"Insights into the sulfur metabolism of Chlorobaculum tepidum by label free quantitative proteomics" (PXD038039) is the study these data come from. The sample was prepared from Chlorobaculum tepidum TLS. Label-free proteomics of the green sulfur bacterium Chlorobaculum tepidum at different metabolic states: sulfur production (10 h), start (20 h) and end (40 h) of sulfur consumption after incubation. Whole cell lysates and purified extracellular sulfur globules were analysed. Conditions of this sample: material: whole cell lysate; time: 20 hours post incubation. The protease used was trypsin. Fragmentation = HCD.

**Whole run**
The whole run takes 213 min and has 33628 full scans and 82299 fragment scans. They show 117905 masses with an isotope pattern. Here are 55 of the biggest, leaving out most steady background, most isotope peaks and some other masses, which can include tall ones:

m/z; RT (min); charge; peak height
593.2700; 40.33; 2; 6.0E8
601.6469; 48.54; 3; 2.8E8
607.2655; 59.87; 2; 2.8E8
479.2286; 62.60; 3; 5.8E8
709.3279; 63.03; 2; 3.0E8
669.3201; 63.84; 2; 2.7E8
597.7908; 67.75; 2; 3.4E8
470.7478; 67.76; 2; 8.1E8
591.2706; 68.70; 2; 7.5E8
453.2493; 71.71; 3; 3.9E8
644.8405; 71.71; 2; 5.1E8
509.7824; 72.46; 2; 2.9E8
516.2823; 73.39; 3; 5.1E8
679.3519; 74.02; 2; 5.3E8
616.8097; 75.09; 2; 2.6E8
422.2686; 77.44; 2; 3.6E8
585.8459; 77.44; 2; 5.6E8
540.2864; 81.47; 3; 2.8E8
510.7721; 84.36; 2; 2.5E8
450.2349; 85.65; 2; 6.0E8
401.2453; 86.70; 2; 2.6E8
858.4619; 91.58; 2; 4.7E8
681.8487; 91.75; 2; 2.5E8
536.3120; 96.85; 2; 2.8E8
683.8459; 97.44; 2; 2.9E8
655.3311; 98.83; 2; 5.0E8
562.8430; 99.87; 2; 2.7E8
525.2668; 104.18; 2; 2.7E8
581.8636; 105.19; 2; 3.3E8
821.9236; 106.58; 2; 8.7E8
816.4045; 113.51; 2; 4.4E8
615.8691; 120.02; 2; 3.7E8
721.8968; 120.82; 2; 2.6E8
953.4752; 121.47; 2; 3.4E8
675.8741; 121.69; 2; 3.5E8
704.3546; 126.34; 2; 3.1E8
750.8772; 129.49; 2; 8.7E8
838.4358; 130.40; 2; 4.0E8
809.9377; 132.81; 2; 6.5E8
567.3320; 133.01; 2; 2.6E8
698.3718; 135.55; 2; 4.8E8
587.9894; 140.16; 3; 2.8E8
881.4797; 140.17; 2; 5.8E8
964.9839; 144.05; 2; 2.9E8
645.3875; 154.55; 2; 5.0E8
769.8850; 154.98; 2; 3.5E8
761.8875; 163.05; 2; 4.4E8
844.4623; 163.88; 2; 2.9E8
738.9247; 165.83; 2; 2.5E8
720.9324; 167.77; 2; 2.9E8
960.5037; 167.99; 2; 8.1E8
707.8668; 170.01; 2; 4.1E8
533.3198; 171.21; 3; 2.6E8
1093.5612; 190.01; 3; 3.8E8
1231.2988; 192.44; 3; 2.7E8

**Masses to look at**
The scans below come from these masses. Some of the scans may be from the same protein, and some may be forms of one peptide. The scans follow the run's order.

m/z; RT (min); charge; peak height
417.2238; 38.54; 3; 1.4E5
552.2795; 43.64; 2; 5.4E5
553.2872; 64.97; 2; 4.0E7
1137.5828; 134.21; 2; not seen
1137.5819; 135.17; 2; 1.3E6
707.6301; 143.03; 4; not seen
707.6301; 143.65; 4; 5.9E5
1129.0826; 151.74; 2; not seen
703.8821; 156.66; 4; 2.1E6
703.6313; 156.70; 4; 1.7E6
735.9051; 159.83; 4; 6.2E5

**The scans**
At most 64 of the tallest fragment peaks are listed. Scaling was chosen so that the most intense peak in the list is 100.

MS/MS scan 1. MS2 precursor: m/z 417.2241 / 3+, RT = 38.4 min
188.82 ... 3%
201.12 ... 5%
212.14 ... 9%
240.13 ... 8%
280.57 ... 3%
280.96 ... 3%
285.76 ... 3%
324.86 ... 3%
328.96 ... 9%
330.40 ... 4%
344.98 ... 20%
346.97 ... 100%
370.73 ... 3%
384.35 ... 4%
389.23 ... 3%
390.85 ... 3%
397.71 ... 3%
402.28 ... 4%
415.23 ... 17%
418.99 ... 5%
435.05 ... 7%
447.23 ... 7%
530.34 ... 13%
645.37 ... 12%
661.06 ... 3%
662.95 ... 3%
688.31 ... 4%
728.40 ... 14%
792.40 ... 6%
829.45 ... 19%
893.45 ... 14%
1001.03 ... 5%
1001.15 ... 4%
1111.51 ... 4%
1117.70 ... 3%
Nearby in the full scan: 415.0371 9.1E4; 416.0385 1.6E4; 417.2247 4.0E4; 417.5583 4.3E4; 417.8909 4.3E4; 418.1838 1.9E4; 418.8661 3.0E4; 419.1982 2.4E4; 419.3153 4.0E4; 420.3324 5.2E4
Ranking:
  VGTVTM[Oxidation]DQVRK (secure)
Fragment assignments:
- 829.45: y7-CH4SO+
- 415.23: y7-CH4SO++
- 893.45: y7+
- 728.40: y6-CH4SO+
- 530.34: y4+
- 645.37: y5+
- 240.13: b3-H2O+
- 447.23: y7++
- 792.40: y6+
- 402.28: y3+

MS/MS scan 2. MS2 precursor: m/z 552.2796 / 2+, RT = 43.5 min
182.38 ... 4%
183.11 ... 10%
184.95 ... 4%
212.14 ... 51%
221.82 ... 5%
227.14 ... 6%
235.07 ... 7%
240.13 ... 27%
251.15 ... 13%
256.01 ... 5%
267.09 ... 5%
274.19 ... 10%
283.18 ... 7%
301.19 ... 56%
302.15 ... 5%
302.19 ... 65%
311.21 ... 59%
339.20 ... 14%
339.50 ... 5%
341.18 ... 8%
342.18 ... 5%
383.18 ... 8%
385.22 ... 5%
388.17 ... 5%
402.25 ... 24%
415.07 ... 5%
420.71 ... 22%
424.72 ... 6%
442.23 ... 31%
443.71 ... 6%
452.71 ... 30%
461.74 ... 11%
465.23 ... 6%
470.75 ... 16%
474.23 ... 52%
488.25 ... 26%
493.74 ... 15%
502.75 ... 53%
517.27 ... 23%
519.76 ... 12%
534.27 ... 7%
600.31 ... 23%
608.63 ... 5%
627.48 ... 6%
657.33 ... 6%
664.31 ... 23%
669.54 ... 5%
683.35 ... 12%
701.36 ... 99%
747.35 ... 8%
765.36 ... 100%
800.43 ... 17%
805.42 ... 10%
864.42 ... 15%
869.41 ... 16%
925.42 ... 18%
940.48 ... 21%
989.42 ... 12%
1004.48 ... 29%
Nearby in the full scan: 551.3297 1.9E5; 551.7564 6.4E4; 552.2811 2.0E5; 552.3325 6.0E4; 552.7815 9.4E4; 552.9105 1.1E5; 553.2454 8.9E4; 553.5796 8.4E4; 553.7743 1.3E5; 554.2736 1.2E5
Ranking:
  VGT[Dehydrated]VTM[Oxidation]DQVR (probable)
Fragment assignments:
- 765.36: y6+
- 701.36: y6-CH4SO+
- 311.21: a4+
- 502.75: y9++
- 474.23: y8++
- 212.14: a3+
- 442.23: y8-CH4SO++
- 1004.48: y9+
- 240.13: b3+
- 402.25: y3+
- 664.31: y5+
- 517.27: y4+
- 600.31: y5-CH4SO+
- 940.48: y9-CH4SO+
- 800.43: y7-CH4SO+
- 470.75: y9-CH4SO++
- 864.42: y7+
- 493.74: y9-H2O++
- 339.20: b4+
- 183.11: int T[Dehydrated]V
- 274.19: y2+
- 383.18: y6++
- 747.35: y6-H2O+
- 341.18: int GT[Dehydrated]VT
- 465.23: y8-H2O++
- 385.22: y3-NH3+

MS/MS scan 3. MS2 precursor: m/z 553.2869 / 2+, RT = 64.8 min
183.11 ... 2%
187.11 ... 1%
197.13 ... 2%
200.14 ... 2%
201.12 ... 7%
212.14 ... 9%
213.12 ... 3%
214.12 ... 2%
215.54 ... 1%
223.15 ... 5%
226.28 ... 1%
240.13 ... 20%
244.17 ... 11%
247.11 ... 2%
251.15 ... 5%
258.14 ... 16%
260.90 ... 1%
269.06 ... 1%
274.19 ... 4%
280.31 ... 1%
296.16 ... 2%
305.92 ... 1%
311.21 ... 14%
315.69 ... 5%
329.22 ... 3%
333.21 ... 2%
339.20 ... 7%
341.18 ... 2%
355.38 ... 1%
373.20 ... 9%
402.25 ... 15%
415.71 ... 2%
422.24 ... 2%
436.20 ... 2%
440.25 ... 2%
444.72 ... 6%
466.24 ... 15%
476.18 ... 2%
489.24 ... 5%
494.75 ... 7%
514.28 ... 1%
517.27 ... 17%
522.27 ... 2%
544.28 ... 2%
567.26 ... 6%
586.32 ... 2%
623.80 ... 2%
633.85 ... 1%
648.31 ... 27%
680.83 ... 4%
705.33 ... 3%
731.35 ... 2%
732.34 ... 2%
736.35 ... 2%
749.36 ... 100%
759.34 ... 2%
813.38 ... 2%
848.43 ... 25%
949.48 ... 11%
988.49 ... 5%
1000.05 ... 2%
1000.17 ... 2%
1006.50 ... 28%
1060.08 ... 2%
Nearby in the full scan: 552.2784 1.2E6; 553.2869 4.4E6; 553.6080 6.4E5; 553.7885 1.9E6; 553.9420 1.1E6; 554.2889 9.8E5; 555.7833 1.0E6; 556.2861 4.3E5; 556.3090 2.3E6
Against scan 2, this peptide measures about 2.01 Da heavier. Shared peaks include that scan's y2+, y3+ and y4+. Shifted by that mass: scan 2's y9+ to 1006.50.
Ranking:
  VGTVTMDQVR (secure)
Fragment assignments:
- 749.36: y6+
- 1006.50: y9+
- 648.31: y5+
- 848.43: y7+
- 240.13: b3-H2O+
- 517.27: y4+
- 258.14: b3+
- 402.25: y3+
- 466.24: y8-H2O++
- 949.48: y8+
- 494.75: y9-H2O++
- 339.20: b4-H2O+
- 201.12: int TV
- 988.49: y9-H2O+
- 274.19: y2+
- 544.28: parent-H2O++
- 183.11: int TV-H2O
- 731.35: y6-H2O+
- 415.71: y7-H2O++
- 440.25: b5-H2O+
- 476.18: int TMDQ
- 732.34: y6-NH3+

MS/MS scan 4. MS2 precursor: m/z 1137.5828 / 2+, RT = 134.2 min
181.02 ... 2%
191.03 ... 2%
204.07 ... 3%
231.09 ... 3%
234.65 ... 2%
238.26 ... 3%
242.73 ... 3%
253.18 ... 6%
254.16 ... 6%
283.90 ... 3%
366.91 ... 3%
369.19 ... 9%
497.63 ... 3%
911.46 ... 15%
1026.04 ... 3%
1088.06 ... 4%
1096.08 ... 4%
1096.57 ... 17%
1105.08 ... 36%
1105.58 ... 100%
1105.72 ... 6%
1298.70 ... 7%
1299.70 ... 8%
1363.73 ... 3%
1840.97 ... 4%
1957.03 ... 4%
Ranking:
  RPDLNSIDLEGATQM[Oxidation]VIGTAR picked at isotope +1 (uncertain)
Fragment assignments:
- 1105.58: parent-CH4SO++ M+1
- 1105.08: parent-CH4SO++
- 911.46: b8+
- 369.19: b3+
- 1299.70: y13-CH4SO+ M+1
- 1298.70: y13-CH4SO+
- 254.16: b2+
- 1840.97: y18-CH4SO+

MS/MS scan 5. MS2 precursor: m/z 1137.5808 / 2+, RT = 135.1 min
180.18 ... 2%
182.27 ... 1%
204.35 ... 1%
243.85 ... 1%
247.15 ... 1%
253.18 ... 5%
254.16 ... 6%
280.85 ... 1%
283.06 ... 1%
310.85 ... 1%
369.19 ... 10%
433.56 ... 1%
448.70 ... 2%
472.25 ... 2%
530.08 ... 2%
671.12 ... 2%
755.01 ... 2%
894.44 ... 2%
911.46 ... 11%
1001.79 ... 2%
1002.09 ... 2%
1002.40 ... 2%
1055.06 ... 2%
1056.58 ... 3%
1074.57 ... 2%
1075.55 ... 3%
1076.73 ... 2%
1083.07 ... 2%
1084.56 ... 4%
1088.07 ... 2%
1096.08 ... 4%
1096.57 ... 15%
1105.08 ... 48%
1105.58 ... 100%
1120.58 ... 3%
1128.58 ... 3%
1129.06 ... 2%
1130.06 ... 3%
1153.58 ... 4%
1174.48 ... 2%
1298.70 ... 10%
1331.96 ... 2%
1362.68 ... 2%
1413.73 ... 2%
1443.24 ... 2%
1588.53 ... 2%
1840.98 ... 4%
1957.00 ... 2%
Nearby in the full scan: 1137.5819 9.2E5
Ranking:
  RPDLNSIDLEGATQM[Oxidation]VIGTAR picked at isotope +1 (uncertain)
Fragment assignments:
- 1105.58: parent-CH4SO++ M+1
- 1105.08: parent-CH4SO++
- 911.46: b8+
- 369.19: b3+
- 1298.70: y13-CH4SO+
- 254.16: b2+
- 1153.58: b10+
- 1840.98: y18-CH4SO+
- 1120.58: y11+
- 1128.58: parent-NH3++
- 1056.58: y11-CH4SO+
- 1413.73: y14-CH4SO+
- 894.44: b8-NH3+

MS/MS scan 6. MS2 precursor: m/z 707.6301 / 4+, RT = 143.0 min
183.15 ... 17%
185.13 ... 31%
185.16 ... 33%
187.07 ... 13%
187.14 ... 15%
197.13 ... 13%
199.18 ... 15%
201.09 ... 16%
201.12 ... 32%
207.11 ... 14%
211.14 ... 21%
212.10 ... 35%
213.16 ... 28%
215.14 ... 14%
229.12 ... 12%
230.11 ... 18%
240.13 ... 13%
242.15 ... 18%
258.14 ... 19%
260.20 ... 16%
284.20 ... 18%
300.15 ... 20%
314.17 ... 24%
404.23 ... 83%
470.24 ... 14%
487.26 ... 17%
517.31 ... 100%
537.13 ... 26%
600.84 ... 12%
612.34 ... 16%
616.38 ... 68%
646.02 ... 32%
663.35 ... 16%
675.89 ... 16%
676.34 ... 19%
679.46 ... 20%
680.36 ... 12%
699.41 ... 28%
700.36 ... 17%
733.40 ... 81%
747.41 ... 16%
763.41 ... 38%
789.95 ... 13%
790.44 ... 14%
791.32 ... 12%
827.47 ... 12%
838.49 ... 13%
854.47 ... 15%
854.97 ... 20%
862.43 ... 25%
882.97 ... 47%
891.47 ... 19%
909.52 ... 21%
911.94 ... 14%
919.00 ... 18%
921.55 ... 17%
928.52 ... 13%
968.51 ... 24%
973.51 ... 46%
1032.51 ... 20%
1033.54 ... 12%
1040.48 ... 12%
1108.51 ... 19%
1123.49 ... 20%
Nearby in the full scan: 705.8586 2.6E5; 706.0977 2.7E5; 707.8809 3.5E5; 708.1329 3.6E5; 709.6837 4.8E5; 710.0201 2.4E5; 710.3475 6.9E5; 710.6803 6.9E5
Ranking:
  IAELKRPDLNSIDLEGATQM[Oxidation]VIGTAR (probable)
Fragment assignments:
- 517.31: y5+
- 404.23: y4+
- 733.40: b13++
- 616.38: y6+
- 882.97: b16++
- 763.41: y7+
- 212.10: int GAT-H2O
- 185.13: b2+
- 699.41: y7-CH4SO+
- 314.17: b3+
- 300.15: int LEG
- 854.97: b15++ M+1
- 891.47: y8+
- 230.11: int GAT
- 675.89: b12++
- 854.47: b15++
- 789.95: b14++
- 928.52: y9-CH4SO+
- 827.47: y8-CH4SO+

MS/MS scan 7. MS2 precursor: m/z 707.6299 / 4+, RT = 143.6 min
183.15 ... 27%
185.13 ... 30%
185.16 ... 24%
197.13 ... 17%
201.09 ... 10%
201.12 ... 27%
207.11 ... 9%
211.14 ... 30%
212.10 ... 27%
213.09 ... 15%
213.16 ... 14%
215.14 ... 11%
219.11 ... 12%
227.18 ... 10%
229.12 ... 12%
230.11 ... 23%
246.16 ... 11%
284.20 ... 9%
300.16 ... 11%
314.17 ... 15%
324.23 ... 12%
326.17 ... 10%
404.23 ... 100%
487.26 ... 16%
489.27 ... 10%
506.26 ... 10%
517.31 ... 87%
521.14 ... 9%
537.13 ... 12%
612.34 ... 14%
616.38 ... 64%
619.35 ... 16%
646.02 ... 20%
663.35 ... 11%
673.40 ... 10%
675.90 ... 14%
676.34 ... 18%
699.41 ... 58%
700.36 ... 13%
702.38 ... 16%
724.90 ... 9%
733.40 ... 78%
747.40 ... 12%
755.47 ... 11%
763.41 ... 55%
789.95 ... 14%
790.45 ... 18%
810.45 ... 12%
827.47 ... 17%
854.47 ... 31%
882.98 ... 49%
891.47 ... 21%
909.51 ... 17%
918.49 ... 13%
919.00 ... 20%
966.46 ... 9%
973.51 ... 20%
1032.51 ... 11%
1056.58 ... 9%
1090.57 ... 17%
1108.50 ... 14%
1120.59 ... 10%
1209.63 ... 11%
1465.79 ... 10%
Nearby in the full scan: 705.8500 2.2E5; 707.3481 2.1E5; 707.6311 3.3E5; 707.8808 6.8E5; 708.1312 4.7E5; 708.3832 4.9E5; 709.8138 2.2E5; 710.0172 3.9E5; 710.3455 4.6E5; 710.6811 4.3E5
Same precursor as scan 6. Shared peaks include scan 6's b14++, b15++, b16++, y4+, y5+, y6+, y7+ and y8+.
Ranking:
  IAELKRPDLNSIDLEGATQM[Oxidation]VIGTAR (secure)
Fragment assignments:
- 404.23: y4+
- 517.31: y5+
- 733.40: b13++
- 616.38: y6+
- 699.41: y7-CH4SO+
- 763.41: y7+
- 882.98: b16++
- 854.47: b15++
- 185.13: b2+
- 212.10: int TQ-H2O
- 201.12: int SI
- 185.16: int VI-CO
- 230.11: int TQ
- 891.47: y8+
- 919.00: b17++ M+1
- 790.45: b14++ M+1
- 827.47: y8-CH4SO+
- 619.35: b11++
- 213.09: int PD
- 314.17: b3+
- 675.90: b12++
- 213.16: int VI
- 789.95: b14++
- 918.49: b17++
- 229.12: int DL
- 300.16: int LEG
- 246.16: y2+
- 1465.79: b13+
- 326.17: int PDL
- 489.27: b13+++
- 201.09: int AE
- 724.90: b13-NH3++
- 1056.58: y11-CH4SO+

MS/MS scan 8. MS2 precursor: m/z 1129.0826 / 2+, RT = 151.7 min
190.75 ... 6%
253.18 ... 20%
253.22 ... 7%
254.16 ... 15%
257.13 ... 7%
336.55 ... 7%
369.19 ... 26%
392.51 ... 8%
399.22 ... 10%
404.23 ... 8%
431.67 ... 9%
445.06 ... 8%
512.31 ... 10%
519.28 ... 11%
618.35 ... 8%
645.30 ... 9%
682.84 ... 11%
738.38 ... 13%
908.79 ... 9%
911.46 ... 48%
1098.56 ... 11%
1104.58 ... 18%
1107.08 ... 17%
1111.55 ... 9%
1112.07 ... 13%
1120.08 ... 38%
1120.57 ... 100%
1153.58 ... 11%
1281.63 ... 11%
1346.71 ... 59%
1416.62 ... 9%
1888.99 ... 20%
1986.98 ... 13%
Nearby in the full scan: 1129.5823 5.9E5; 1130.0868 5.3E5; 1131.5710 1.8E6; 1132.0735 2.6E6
Ranking:
  RPDLNSIDLEGATQMVIGTAR (probable)
Fragment assignments:
- 1120.57: parent-NH3++
- 1346.71: y13+
- 911.46: b8+
- 1120.08: parent-H2O++
- 369.19: b3+
- 1888.99: y18+
- 1104.58: y11+
- 254.16: b2+
- 1986.98: y19-NH3+
- 1281.63: b12+
- 1153.58: b10+
- 682.84: b13-H2O++
- 404.23: y4+

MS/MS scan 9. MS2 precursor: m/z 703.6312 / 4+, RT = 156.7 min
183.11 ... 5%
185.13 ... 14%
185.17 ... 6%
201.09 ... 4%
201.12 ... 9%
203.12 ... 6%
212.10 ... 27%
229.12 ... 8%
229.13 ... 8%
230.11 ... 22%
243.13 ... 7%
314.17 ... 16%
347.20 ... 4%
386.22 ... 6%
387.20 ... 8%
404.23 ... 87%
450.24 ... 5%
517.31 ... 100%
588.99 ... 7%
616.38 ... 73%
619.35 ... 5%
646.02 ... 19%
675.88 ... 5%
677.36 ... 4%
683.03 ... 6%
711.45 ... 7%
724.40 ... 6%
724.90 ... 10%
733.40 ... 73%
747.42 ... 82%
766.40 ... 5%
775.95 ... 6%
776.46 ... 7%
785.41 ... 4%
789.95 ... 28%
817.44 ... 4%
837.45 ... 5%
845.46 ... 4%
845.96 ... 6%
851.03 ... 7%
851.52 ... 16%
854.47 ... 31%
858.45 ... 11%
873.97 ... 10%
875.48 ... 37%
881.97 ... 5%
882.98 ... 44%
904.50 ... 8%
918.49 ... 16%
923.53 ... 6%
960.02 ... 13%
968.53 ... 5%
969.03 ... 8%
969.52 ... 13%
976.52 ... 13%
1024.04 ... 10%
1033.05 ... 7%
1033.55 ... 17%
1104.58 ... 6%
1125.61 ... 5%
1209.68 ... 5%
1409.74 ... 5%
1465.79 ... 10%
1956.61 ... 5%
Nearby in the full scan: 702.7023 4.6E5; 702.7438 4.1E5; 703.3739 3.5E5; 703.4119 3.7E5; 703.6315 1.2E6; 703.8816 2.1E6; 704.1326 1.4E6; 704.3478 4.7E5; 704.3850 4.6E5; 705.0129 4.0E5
Compared with scan 7, the neutral mass is about 15.99 Da lighter. Shared peaks include that scan's b13++, b14++, b15++, b16++, b17++, y4+, y5+ and y6+. Shifted by that mass: that scan's y7+ to 747.42, y8+ to 875.48.
Ranking:
  IAELKRPDLNSIDLEGATQMVIGTAR (secure)
Fragment assignments:
- 517.31: y5+
- 404.23: y4+
- 747.42: y7+
- 733.40: b13++
- 616.38: y6+
- 882.98: b16++
- 875.48: y8+
- 854.47: b15++
- 789.95: b14++
- 212.10: int TQ-H2O
- 230.11: int TQ
- 1033.55: b19++ M+1
- 314.17: b3+
- 918.49: b17++
- 185.13: b2+
- 960.02: b18-H2O++
- 976.52: y9+
- 858.45: y8-NH3+
- 1465.79: b13+
- 873.97: b16-H2O++
- 1024.04: b19-H2O++
- 724.90: b13-NH3++
- 201.12: int SI
- 229.13: y2-NH3+
- 969.03: b18++
- 387.20: y4-NH3+
- 229.12: int DL
- 1033.05: b19++
- 243.13: int EL
- 588.99: b16+++
- 711.45: b6+
- 923.53: b8+
- 386.22: y4-H2O+
- 1104.58: y11+
- 845.96: b15-NH3++
- 724.40: b13-H2O++
- 619.35: b11++
- 675.88: b12++
- 183.11: int SI-H2O
- 347.20: y3+
- 201.09: int AE
- 845.46: b15-H2O++

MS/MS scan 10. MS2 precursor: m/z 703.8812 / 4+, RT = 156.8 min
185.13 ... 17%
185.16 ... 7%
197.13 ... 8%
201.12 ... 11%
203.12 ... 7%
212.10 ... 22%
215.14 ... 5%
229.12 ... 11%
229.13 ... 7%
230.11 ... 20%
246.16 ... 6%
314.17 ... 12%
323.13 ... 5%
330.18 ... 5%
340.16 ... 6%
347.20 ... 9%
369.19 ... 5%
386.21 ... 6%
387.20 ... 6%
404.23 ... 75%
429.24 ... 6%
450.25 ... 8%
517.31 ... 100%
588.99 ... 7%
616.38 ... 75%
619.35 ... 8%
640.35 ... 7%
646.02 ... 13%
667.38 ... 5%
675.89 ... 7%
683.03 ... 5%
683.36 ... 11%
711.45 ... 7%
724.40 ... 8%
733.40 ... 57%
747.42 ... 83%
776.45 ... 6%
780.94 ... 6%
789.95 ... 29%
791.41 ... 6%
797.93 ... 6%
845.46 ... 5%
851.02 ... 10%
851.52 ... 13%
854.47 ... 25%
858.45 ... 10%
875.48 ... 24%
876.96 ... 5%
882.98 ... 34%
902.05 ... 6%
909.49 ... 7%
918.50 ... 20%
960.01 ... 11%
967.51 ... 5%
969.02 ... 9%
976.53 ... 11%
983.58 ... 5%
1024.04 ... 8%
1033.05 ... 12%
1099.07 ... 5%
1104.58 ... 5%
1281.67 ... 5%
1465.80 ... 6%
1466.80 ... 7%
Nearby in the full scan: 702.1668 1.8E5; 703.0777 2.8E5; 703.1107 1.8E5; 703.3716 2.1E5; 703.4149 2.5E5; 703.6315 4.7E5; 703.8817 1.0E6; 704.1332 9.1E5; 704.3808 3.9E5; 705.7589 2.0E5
Ranking:
  IAELKRPDLNSIDLEGATQMVIGTAR picked at isotope +1 (secure)
Fragment assignments:
- 517.31: y5+
- 747.42: y7+
- 616.38: y6+
- 404.23: y4+
- 733.40: b13++
- 882.98: b16++
- 789.95: b14++
- 854.47: b15++
- 875.48: y8+
- 212.10: int TQ-H2O
- 230.11: int TQ
- 918.50: b17++
- 185.13: b2+
- 1033.05: b19++
- 314.17: b3+
- 960.01: b18-H2O++
- 201.12: int SI
- 229.12: int DL
- 976.53: y9+
- 858.45: y8-NH3+
- 347.20: y3+
- 969.02: b18++
- 619.35: b11++
- 724.40: b13-H2O++
- 1024.04: b19-H2O++
- 711.45: b6+
- 909.49: b17-H2O++
- 588.99: b16+++
- 229.13: y2-NH3+
- 675.89: b12++
- 1466.80: b13+ M+1
- 429.24: y8-H2O++
- 1465.80: b13+
- 386.21: y4-H2O+
- 387.20: y4-NH3+
- 780.94: b14-H2O++
- 246.16: y2+
- 1104.58: y11+
- 330.18: y3-NH3+
- 845.46: b15-H2O++
- 369.19: int RPD

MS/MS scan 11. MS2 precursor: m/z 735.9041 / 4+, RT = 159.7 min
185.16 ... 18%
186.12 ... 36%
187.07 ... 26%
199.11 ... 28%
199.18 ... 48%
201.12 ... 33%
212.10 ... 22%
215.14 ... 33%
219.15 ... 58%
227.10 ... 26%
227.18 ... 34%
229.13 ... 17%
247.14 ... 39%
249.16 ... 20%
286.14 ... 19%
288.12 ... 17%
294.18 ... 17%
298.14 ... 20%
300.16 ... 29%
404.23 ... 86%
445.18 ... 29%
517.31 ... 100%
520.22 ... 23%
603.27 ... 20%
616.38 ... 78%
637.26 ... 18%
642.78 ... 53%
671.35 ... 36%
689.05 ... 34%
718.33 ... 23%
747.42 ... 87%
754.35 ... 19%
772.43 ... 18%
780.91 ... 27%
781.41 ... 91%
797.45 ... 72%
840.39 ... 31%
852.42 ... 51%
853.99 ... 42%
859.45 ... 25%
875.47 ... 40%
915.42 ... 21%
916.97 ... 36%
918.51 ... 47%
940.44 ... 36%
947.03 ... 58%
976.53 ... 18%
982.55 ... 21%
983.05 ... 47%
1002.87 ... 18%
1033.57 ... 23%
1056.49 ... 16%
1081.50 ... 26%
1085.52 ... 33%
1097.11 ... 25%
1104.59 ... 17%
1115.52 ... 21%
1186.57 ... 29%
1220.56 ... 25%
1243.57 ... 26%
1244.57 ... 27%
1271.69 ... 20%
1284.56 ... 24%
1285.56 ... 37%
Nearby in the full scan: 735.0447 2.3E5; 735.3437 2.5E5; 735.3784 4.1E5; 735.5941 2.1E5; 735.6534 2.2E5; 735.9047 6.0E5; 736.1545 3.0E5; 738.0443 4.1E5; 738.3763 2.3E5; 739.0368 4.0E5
Ranking:
  KIAELKRPDLNSIDLEGATQMVIGTAR picked at isotope +1 (probable)
Fragment assignments:
- 517.31: y5+
- 747.42: y7+
- 404.23: y4+
- 616.38: y6+
- 797.45: b14++
- 947.03: b17++
- 918.51: b16++
- 983.05: b18++ M+1
- 853.99: b15++
- 875.47: y8+
- 689.05: b19+++
- 300.16: int LEG
- 1097.11: b20++
- 982.55: b18++
- 976.53: y9+
- 229.13: y2-NH3+
- 1104.59: y11+

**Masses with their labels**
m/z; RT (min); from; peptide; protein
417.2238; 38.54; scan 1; VGTVTM[Oxidation]DQVRK; rplK
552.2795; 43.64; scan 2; VGT[Dehydrated]VTM[Oxidation]DQVR; rplK
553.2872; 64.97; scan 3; VGTVTMDQVR; rplK
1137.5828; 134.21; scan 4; RPDLNSIDLEGATQM[Oxidation]VIGTAR picked at isotope +1 (uncertain); rplK, if the peptide is right
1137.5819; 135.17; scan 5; RPDLNSIDLEGATQM[Oxidation]VIGTAR picked at isotope +1 (uncertain); rplK, if the peptide is right
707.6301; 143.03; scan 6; IAELKRPDLNSIDLEGATQM[Oxidation]VIGTAR; rplK
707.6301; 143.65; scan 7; IAELKRPDLNSIDLEGATQM[Oxidation]VIGTAR; rplK
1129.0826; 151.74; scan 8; RPDLNSIDLEGATQMVIGTAR; rplK
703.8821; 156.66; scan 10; IAELKRPDLNSIDLEGATQMVIGTAR picked at isotope +1; rplK
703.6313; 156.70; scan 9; IAELKRPDLNSIDLEGATQMVIGTAR; rplK
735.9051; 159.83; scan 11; KIAELKRPDLNSIDLEGATQMVIGTAR picked at isotope +1; rplK

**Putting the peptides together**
- Scans 1, 2, 3, 6, 7, 8, 9, 10 and 11: 5 peptides of Large ribosomal subunit protein uL11 (rplK, Q8KG19). These scans cover residues 97-133 of its 141 residues. Scans 4 and 5 may belong here too.